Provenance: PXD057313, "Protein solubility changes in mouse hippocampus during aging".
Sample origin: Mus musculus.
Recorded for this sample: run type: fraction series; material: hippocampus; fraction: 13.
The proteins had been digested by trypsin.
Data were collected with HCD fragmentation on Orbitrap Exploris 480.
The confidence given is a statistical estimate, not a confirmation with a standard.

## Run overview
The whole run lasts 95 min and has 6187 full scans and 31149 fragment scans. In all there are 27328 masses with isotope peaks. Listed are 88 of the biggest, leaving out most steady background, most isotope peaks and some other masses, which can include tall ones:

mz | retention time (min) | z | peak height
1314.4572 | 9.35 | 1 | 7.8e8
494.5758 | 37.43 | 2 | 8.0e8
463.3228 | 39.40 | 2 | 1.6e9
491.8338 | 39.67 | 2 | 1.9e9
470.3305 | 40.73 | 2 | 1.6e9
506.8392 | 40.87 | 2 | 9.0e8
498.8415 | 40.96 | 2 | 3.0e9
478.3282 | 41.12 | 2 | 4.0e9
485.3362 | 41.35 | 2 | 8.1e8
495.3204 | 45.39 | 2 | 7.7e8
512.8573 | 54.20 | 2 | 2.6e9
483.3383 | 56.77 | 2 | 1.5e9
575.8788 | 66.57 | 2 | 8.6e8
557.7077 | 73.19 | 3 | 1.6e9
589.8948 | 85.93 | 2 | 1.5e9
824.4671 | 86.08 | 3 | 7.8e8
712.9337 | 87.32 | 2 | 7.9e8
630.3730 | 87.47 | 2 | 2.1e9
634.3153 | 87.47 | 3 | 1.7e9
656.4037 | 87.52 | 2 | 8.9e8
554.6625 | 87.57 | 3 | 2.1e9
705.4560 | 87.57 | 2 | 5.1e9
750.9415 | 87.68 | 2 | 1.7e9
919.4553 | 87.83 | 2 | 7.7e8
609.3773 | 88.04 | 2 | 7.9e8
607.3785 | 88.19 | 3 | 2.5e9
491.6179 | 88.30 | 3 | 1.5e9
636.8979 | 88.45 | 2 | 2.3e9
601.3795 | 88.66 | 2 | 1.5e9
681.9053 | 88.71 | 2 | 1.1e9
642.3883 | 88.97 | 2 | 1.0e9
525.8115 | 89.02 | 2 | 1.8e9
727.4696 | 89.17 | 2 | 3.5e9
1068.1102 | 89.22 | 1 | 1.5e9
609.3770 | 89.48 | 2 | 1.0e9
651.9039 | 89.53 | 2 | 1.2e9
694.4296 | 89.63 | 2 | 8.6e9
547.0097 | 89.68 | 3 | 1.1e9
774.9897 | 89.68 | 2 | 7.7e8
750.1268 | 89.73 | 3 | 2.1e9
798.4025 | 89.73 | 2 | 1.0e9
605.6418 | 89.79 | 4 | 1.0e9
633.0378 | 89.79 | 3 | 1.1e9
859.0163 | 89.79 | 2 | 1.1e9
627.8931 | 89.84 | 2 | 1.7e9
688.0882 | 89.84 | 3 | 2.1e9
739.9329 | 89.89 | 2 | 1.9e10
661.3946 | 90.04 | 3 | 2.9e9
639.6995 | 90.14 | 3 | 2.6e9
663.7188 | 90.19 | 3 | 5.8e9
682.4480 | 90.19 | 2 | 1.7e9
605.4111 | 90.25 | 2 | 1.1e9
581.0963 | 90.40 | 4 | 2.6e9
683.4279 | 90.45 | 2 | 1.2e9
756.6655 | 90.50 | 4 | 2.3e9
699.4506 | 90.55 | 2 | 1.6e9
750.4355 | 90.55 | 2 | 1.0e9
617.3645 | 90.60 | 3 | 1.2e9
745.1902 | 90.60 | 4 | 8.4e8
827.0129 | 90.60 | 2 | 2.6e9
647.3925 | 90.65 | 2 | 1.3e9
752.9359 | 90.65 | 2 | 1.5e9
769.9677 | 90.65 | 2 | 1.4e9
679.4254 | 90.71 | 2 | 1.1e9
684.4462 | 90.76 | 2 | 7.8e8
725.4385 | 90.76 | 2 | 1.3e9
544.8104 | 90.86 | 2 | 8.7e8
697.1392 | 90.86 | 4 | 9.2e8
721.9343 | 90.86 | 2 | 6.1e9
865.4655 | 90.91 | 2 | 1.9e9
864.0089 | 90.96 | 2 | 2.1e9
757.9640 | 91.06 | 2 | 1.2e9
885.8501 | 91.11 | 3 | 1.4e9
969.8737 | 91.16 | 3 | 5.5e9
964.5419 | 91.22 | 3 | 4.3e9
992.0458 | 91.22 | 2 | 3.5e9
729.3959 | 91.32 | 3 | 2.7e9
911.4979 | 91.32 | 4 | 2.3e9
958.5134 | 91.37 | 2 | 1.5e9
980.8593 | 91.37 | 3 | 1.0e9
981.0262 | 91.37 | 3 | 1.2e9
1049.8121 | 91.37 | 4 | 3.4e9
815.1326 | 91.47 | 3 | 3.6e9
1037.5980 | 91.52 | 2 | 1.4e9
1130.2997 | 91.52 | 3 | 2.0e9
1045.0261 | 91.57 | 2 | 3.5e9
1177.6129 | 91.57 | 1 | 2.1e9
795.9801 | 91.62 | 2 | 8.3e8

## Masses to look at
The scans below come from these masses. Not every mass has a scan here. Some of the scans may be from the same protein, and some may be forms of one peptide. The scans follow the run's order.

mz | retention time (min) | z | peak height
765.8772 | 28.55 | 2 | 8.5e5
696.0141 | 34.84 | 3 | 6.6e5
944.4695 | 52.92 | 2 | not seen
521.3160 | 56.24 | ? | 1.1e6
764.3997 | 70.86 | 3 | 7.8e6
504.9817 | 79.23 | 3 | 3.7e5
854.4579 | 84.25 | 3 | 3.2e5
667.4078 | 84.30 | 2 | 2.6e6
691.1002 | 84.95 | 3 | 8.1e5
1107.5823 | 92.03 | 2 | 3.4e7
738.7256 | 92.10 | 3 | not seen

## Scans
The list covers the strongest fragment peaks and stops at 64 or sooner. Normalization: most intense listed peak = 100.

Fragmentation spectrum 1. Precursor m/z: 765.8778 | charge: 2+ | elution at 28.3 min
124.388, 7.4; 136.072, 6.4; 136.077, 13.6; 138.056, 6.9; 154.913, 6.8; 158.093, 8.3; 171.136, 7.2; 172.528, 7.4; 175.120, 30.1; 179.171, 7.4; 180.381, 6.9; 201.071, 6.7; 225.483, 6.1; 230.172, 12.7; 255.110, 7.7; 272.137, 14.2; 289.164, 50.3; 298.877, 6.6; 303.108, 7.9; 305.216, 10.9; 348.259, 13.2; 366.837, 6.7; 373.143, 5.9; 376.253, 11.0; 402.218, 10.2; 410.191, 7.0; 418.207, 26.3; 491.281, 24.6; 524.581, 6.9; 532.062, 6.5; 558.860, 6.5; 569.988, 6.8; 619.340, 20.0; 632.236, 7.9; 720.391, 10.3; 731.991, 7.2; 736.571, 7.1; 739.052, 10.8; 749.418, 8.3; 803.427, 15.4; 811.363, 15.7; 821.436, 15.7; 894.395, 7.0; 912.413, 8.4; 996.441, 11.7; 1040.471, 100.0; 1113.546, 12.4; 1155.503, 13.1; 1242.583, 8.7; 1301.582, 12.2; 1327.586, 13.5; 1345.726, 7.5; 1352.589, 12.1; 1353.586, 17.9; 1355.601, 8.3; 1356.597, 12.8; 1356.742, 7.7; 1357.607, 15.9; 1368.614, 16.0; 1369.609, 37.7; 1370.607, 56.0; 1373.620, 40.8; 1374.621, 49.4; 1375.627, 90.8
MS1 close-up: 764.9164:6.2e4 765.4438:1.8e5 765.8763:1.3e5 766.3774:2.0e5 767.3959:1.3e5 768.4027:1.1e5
Annotated peaks: 136.077 -> Y immonium, 158.093 -> y1-NH3+, 175.120 -> y1+, 272.137 -> y2-NH3+, 289.164 -> y2+, 305.216 -> tag ion, 348.259 -> a1+, 376.253 -> b1+, 418.207 -> y3+, 491.281 -> b2+, 619.340 -> b4+, 720.391 -> b5+, 803.427 -> b6-H2O+, 811.363 -> y6+, 821.436 -> b6+, 894.395 -> y7-H2O+, 912.413 -> y7+, 1040.471 -> y9+, 1113.546 -> b8+, 1155.503 -> y10+, 1242.583 -> b9+
ID: [+304.2071]-ADGATTYEENR
Confidence in the match: 99%

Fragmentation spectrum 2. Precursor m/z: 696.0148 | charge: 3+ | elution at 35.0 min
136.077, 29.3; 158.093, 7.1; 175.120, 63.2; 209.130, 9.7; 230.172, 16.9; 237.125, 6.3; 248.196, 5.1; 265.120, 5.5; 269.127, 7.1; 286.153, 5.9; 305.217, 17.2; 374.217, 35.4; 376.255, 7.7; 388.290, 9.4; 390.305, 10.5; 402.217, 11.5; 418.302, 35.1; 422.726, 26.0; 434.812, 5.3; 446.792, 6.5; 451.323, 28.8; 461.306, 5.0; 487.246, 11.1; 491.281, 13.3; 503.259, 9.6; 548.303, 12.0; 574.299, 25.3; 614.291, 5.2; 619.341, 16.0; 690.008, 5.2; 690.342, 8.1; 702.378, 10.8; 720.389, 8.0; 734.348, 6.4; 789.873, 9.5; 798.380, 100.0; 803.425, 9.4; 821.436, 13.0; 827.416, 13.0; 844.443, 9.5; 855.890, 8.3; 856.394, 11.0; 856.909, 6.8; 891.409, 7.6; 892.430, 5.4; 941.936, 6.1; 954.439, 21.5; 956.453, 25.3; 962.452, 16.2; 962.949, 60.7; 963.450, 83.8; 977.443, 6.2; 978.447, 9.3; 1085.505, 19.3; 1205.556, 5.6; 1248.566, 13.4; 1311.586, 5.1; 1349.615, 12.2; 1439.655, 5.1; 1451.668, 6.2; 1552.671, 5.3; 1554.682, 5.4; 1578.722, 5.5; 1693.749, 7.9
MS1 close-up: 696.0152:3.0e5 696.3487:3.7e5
Compared with scan 1, the neutral mass is about 555.28 Da heavier. Shared peaks include that scan's b1+, b2+, b4+, b5+, b6+ and y1+. Moved by the same mass: that scan's y2+ to 844.443 (y7+ here).
Annotated peaks: 136.077 -> Y immonium, 158.093 -> y1-NH3+, 175.120 -> y1+, 237.125 -> int TY-CO, 265.120 -> int TY, 286.153 -> y2-NH3+, 305.217 -> tag ion, 374.217 -> y3+, 376.255 -> b1+, 422.726 -> y7++, 487.246 -> y8++, 491.281 -> b2+, 503.259 -> y4+, 548.303 -> b3+, 574.299 -> y5+, 619.341 -> b4+, 690.008 -> prec-H2O+++, 690.342 -> prec-NH3+++, 702.378 -> b5-H2O+, 720.389 -> b5+, 734.348 -> y12++, 789.873 -> y14-NH3++, 798.380 -> y14++, 803.425 -> b6-H2O+, 821.436 -> b6+, 827.416 -> y7-NH3+, 844.443 -> y7+, 855.890 -> y15++, 856.394 -> y15++ iso1, 856.909 -> b13++, 892.430 -> b14++, 956.453 -> b15++, 1085.505 -> y9-NH3+, 1248.566 -> y10-NH3+, 1349.615 -> y11-NH3+, 1578.722 -> y14-NH3+, 1693.749 -> y15-NH3+
ID: [+304.2071]-ADGATTYEENRAEAQR
Confidence in the match: 99%

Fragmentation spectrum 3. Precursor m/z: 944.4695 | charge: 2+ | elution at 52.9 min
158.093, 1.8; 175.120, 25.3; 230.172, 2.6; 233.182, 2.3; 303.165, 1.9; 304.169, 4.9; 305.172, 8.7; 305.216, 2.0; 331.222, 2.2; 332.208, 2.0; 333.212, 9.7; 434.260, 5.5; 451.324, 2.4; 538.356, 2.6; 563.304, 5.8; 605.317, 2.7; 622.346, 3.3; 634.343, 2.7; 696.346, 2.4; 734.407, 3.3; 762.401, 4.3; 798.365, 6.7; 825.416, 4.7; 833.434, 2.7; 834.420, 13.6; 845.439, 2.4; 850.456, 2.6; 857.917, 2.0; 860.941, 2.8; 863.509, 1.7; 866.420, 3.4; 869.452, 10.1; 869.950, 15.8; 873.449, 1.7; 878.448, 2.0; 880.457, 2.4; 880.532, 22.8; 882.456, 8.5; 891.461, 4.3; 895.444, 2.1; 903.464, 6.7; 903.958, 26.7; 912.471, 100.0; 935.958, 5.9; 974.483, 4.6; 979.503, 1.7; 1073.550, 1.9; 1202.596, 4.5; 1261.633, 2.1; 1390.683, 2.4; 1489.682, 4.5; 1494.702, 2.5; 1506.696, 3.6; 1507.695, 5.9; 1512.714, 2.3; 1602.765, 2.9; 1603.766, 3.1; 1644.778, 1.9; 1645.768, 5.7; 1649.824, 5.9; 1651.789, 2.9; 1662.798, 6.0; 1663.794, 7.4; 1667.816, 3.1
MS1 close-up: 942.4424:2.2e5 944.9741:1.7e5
Annotated peaks: 158.093 -> y1-NH3+, 175.120 -> y1+, 305.216 -> tag ion, 331.222 -> y2+, 434.260 -> b1+, 563.304 -> b2+, 605.317 -> y4-NH3+, 622.346 -> y4+, 634.343 -> b3+, 734.407 -> a4+, 762.401 -> b4+, 833.434 -> y6-NH3+, 845.439 -> b5-CH4SO+, 850.456 -> y6+, 912.471 -> prec-CH4SO++, 935.958 -> prec-NH3++, 974.483 -> b6-CH4SO+, 979.503 -> y7+, 1073.550 -> b7-CH4SO+, 1202.596 -> b8-CH4SO+, 1261.633 -> y10-CH4SO+, 1390.683 -> y11-CH4SO+, 1649.824 -> b11-CH4SO+
ID: [+304.2071]-EEAQM[+15.9949]EVEQYRR
Confidence in the match: 99%

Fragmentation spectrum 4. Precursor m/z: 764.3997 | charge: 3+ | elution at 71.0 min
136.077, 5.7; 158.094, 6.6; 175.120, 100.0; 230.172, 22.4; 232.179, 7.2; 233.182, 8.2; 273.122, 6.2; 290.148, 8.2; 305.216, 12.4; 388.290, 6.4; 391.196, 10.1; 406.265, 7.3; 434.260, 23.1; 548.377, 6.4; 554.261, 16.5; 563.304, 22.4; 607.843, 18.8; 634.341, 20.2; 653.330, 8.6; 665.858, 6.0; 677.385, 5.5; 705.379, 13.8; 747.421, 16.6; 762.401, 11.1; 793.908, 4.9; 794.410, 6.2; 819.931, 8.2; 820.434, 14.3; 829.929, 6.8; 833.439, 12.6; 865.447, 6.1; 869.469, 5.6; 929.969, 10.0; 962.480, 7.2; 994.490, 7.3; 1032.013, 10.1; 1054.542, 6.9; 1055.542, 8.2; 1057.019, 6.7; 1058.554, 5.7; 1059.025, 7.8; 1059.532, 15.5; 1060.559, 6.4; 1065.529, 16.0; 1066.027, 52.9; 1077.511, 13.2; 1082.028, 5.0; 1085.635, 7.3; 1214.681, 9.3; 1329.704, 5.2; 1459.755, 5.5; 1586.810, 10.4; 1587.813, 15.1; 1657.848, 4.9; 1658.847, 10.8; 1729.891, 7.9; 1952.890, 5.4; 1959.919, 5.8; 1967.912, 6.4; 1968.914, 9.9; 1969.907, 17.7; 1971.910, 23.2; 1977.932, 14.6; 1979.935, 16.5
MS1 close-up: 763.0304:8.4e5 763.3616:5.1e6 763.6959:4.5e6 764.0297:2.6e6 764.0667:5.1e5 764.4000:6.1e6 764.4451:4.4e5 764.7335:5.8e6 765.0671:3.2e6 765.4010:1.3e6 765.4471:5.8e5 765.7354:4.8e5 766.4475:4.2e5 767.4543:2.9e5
Annotated peaks: 136.077 -> Y immonium, 158.094 -> y1-NH3+, 175.120 -> y1+, 273.122 -> y2-NH3+, 290.148 -> y2+, 305.216 -> tag ion, 391.196 -> y3+, 406.265 -> a1+, 434.260 -> b1+, 554.261 -> y4+, 563.304 -> b2+, 607.843 -> y7++, 634.341 -> b3+, 653.330 -> y5+, 677.385 -> a4+, 705.379 -> b4+, 762.401 -> b5+, 793.908 -> y11++, 794.410 -> y11++ iso1, 819.931 -> b10++, 820.434 -> b10++ iso1, 833.439 -> b6+, 869.469 -> b11++, 962.480 -> b7+, 1077.511 -> b8+, 1085.635 -> y6+, 1214.681 -> y7+, 1329.704 -> y8+, 1586.810 -> y11+, 1587.813 -> y11+ iso1, 1657.848 -> y12+
ID: [+304.2071]-EEAAGAEDEK[+304.2071]VYTDR
Confidence in the match: 99%

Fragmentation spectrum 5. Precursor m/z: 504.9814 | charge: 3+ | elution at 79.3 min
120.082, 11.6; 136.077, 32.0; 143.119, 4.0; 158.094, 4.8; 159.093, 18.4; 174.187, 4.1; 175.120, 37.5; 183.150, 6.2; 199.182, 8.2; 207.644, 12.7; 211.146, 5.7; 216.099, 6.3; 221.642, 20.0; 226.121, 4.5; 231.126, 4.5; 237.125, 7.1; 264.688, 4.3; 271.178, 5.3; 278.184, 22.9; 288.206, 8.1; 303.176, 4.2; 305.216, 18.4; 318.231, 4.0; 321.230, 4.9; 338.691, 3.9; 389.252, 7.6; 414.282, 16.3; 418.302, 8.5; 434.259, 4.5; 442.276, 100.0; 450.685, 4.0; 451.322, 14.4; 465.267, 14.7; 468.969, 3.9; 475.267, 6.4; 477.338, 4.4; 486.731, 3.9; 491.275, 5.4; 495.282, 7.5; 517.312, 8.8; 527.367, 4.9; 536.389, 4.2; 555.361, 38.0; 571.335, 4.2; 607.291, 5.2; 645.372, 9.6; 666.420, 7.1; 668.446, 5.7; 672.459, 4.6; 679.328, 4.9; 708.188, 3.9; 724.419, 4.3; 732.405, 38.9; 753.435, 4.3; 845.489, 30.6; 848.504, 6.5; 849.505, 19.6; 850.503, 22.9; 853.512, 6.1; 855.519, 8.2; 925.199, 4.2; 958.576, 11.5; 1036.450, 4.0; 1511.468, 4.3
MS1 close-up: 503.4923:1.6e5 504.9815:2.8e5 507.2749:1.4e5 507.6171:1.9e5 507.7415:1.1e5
Annotated peaks: 158.094 -> y1-NH3+, 175.120 -> y1+, 216.099 -> int SQ, 221.642 -> b1++, 271.178 -> y2-NH3+, 278.184 -> b2++, 288.206 -> y2+, 305.216 -> tag ion, 389.252 -> y3+, 414.282 -> a1+, 442.276 -> b1+, 517.312 -> y4+, 527.367 -> a2+, 555.361 -> b2+, 645.372 -> y5+, 668.446 -> b3+, 732.405 -> y6+, 845.489 -> y7+, 958.576 -> y8+
ID: [+304.2071]-HLLISQQTLR
Confidence in the match: 99%

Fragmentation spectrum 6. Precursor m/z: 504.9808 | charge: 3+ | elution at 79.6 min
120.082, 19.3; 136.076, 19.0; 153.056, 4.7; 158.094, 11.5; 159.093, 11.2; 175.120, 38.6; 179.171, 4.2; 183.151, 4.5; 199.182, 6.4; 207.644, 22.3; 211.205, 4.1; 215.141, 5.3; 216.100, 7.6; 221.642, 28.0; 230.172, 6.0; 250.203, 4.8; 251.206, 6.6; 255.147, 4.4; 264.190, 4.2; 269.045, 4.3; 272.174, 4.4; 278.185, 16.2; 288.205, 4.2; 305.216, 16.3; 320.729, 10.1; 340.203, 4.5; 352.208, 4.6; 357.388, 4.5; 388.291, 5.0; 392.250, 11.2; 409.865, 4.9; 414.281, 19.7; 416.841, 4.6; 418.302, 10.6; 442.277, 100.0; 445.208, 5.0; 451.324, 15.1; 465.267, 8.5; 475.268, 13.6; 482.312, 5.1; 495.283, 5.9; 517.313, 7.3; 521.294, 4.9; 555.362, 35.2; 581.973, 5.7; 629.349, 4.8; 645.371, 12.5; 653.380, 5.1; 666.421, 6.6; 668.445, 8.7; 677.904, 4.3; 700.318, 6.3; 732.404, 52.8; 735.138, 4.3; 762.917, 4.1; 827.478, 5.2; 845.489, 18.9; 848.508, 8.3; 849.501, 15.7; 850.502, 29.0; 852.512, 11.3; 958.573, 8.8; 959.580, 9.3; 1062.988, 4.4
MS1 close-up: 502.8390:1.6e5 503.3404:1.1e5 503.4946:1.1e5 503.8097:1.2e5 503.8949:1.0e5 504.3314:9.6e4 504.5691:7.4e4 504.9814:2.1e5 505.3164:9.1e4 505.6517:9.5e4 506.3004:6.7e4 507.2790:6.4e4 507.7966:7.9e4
The same precursor as scan 5 and at about the same time. Shared peaks include that scan's b3+, y1+, y2+, y4+, y5+, y6+, y7+ and y8+.
Annotated peaks: 158.094 -> y1-NH3+, 175.120 -> y1+, 215.141 -> int TL, 216.100 -> int SQ, 221.642 -> b1++, 278.185 -> b2++, 288.205 -> y2+, 305.216 -> tag ion, 414.281 -> a1+, 442.277 -> b1+, 445.208 -> int SQQT, 517.313 -> y4+, 555.362 -> b2+, 645.371 -> y5+, 668.445 -> b3+, 732.404 -> y6+, 827.478 -> y7-H2O+, 845.489 -> y7+, 958.573 -> y8+, 959.580 -> y8+ iso1
ID: [+304.2071]-HLLISQQTLR
Confidence in the match: 99%

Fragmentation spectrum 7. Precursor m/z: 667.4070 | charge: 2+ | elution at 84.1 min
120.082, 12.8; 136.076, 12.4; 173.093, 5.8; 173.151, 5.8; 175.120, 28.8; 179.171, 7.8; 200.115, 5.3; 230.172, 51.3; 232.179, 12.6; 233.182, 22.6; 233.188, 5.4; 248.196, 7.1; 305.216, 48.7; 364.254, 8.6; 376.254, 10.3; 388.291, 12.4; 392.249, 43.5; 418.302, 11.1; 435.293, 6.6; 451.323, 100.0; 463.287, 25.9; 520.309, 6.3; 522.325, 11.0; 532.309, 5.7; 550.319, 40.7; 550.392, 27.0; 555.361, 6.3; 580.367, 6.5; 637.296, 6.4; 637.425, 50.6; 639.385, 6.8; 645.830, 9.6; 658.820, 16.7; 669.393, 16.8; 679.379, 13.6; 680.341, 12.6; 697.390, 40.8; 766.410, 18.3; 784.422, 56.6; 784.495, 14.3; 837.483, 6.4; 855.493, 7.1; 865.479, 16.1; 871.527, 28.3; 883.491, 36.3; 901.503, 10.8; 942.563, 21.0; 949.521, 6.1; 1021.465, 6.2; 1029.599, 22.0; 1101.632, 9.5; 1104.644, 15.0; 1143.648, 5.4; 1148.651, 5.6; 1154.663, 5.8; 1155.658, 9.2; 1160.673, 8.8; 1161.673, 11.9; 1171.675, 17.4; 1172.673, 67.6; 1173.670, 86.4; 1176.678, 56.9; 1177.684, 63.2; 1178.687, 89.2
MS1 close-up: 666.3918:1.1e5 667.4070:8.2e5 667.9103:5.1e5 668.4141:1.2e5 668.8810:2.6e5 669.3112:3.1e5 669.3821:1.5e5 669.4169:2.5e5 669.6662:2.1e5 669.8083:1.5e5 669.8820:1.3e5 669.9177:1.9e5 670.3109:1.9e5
Annotated peaks: 120.082 -> F immonium, 305.216 -> tag ion, 364.254 -> a1+, 392.249 -> b1+, 435.293 -> a2+, 451.323 -> y1+, 463.287 -> b2+, 522.325 -> a3+, 532.309 -> b3-H2O+, 550.319 -> b3+, 550.392 -> y2+, 637.425 -> y3+, 669.393 -> a4+, 679.379 -> b4-H2O+, 697.390 -> b4+, 766.410 -> b5-H2O+, 784.422 -> b5+, 784.495 -> y4+, 855.493 -> a6+, 865.479 -> b6-H2O+, 871.527 -> y5+, 883.491 -> b6+, 942.563 -> y6+
ID: [+304.2071]-SASFSVK[+304.2071]
Confidence in the match: 99%

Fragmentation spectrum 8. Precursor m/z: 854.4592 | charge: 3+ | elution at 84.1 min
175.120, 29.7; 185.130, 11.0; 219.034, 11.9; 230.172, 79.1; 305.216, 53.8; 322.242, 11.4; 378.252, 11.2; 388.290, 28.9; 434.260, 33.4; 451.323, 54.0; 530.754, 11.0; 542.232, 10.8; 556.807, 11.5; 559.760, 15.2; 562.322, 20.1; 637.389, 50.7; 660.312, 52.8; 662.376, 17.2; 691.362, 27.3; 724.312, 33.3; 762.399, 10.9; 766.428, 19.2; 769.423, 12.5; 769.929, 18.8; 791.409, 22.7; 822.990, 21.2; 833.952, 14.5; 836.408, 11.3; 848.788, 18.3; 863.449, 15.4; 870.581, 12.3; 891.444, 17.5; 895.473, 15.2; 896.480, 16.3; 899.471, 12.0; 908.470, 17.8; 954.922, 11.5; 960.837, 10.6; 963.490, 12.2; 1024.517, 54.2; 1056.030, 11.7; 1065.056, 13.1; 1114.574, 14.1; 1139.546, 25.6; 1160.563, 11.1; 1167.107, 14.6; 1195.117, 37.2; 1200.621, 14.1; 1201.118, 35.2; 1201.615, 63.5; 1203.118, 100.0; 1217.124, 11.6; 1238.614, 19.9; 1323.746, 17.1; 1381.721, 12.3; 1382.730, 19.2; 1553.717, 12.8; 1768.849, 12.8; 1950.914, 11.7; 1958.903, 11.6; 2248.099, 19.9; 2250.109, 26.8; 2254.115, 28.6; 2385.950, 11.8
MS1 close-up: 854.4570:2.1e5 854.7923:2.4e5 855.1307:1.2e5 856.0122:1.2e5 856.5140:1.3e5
Annotated peaks: 305.216 -> tag ion, 434.260 -> b1+, 451.323 -> y1+, 562.322 -> b2+, 637.389 -> y3+, 662.376 -> b6++, 691.362 -> b3+, 762.399 -> b4+, 766.428 -> y4+, 769.423 -> b8++, 769.929 -> b8++ iso1, 833.952 -> b9++, 848.788 -> prec-NH3+++, 863.449 -> a5+, 891.444 -> b5+, 895.473 -> y5+, 896.480 -> y5+ iso1, 1024.517 -> y6+, 1056.030 -> b13++, 1139.546 -> y7+, 1238.614 -> y8+, 1323.746 -> b6+
ID: [+304.2071]-EQEAEK[+304.2071]VDEEEGEK[+304.2071]
Confidence in the match: 99%

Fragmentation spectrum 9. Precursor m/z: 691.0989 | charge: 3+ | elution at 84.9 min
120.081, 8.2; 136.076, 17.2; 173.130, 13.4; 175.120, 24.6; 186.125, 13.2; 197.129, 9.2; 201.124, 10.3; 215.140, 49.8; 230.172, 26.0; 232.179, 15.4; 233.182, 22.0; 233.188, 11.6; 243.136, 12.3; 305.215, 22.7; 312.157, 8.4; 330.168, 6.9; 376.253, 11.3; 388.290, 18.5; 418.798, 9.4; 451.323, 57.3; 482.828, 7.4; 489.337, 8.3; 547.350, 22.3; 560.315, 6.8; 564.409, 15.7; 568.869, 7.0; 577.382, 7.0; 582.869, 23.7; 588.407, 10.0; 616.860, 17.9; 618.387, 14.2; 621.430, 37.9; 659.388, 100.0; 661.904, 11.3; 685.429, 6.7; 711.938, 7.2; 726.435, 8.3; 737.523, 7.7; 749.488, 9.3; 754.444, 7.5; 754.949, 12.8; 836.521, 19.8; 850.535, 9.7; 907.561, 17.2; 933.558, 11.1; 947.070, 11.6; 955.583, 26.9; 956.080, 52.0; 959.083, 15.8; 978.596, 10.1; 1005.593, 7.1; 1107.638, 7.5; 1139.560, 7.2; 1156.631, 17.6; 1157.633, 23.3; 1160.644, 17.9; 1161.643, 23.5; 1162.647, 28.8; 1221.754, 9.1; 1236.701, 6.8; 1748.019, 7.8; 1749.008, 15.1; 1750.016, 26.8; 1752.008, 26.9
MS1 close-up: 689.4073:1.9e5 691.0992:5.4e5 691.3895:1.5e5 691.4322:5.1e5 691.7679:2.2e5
Annotated peaks: 305.215 -> tag ion, 418.798 -> b2++, 451.323 -> y1+, 482.828 -> b3++, 547.350 -> b4++, 564.409 -> y2+, 582.869 -> b5++, 618.387 -> b6++, 621.430 -> y3+, 661.904 -> b7++, 685.429 -> prec-NH3+++, 737.523 -> b1+, 749.488 -> y4+, 754.444 -> b9++, 754.949 -> b9++ iso1, 836.521 -> y5+, 907.561 -> y6+, 978.596 -> y7+, 1107.638 -> y8+
ID: [+304.2071]-K[+304.2071]VQEAASQGLK[+304.2071]
Confidence in the match: 99%

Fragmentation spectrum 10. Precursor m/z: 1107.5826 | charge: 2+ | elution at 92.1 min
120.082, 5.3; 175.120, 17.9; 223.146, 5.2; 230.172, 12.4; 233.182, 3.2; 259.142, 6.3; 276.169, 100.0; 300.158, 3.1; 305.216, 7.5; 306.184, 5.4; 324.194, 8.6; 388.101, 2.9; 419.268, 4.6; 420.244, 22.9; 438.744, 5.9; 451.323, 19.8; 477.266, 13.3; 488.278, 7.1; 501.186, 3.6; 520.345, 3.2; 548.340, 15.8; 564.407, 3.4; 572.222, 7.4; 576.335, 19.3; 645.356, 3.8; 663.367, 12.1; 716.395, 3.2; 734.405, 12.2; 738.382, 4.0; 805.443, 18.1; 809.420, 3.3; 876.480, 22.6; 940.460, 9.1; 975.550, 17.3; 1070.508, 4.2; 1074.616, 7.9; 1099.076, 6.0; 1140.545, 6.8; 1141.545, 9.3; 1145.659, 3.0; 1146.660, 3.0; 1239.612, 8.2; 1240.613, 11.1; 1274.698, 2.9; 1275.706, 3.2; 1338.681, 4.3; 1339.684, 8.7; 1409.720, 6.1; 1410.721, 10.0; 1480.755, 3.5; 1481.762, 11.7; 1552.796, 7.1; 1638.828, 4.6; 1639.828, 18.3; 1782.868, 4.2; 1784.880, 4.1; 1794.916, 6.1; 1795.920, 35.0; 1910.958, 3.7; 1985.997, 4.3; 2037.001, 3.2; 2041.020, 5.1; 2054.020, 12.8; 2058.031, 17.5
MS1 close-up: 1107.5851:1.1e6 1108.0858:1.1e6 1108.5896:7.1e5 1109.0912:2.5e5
Annotated peaks: 120.082 -> F immonium, 175.120 -> y1+, 259.142 -> y2-NH3+, 276.169 -> y2+, 300.158 -> int VAE, 305.216 -> tag ion, 420.244 -> b1+, 477.266 -> b2+, 548.340 -> a3+, 576.335 -> b3+, 645.356 -> b4-H2O+, 663.367 -> b4+, 716.395 -> b5-H2O+, 734.405 -> b5+, 738.382 -> y6+, 805.443 -> b6+, 809.420 -> y7+, 876.480 -> b7+, 940.460 -> y8+, 975.550 -> b8+, 1074.616 -> b9+, 1099.076 -> prec-NH3++, 1140.545 -> y10+, 1141.545 -> y10+ iso1, 1145.659 -> b10+, 1146.660 -> b10+ iso1, 1239.612 -> y11+, 1240.613 -> y11+ iso1, 1274.698 -> b11+, 1275.706 -> b11+ iso1, 1338.681 -> y12+, 1409.720 -> y13+, 1410.721 -> y13+ iso1, 1480.755 -> y14+, 1638.828 -> y16+, 1794.916 -> y18+
ID: [+304.2071]-DGVSAAAVVAEMASFLDTR
Confidence in the match: 99%

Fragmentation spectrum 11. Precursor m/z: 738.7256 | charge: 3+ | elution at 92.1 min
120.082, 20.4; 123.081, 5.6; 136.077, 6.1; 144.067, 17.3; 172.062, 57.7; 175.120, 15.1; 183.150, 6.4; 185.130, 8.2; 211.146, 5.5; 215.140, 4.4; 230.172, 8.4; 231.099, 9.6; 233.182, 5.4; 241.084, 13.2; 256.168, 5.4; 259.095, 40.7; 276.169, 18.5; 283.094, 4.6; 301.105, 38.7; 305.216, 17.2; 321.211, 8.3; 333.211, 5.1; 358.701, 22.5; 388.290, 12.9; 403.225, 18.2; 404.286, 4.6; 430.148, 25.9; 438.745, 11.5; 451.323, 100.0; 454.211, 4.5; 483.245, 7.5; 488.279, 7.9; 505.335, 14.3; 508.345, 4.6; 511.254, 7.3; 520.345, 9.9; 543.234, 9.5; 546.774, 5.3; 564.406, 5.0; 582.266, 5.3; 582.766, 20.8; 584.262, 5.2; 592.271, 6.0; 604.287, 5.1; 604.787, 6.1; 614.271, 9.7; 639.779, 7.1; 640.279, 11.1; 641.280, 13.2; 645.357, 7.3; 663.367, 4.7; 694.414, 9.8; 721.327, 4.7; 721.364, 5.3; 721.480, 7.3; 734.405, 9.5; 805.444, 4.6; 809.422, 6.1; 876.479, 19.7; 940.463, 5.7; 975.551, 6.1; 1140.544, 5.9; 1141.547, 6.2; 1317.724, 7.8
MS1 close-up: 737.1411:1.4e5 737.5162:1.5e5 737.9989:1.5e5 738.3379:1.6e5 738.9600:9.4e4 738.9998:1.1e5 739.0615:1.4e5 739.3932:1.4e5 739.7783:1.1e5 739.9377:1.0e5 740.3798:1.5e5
Same neutral mass as scan 10, in a different charge state and at about the same time. Shared peaks include that scan's b6+, b7+, b8+, y1+, y2+, y7+, y8+ and y10+.
Annotated peaks: 120.082 -> F immonium, 175.120 -> y1+, 276.169 -> y2+, 305.216 -> tag ion, 645.357 -> b4-H2O+, 663.367 -> b4+, 721.364 -> y6-NH3+, 734.405 -> b5+, 805.444 -> b6+, 809.422 -> y7+, 876.479 -> b7+, 940.463 -> y8+, 975.551 -> b8+, 1140.544 -> y10+, 1141.547 -> y10+ iso1
ID: [+304.2071]-DGVSAAAVVAEMASFLDTR
Confidence in the match: 99%

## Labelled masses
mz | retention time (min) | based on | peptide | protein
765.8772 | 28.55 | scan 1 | [+304.2071]-ADGATTYEENR | Sphk2
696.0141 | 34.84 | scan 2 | [+304.2071]-ADGATTYEENRAEAQR | Sphk2
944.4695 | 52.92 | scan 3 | [+304.2071]-EEAQM[+15.9949]EVEQYRR | Atp6v1g2
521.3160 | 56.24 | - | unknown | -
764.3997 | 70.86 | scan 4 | [+304.2071]-EEAAGAEDEK[+304.2071]VYTDR | Camsap2
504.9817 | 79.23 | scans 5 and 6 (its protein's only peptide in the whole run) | [+304.2071]-HLLISQQTLR | Rbfa (rests on one peptide)
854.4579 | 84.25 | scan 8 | [+304.2071]-EQEAEK[+304.2071]VDEEEGEK[+304.2071] | Akap12
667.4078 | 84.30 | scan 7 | [+304.2071]-SASFSVK[+304.2071] | Camsap2
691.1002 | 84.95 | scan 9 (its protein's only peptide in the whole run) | [+304.2071]-K[+304.2071]VQEAASQGLK[+304.2071] | Rftn1 (rests on one peptide)
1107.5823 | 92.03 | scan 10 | [+304.2071]-DGVSAAAVVAEMASFLDTR | Pgm2l1
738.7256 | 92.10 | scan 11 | [+304.2071]-DGVSAAAVVAEMASFLDTR | Pgm2l1

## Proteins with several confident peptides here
- Scans 1 and 2: 2 peptides of Sphingosine kinase 2 (Sphk2, Q9JIA7). These scans cover residues 102-117 of its 617 residues.
- Scans 4 and 7: 2 peptides of Calmodulin-regulated spectrin-associated protein 2 (Camsap2, Q8C1B1). These scans cover residues 788-802 and 951-957 of its 1461 residues.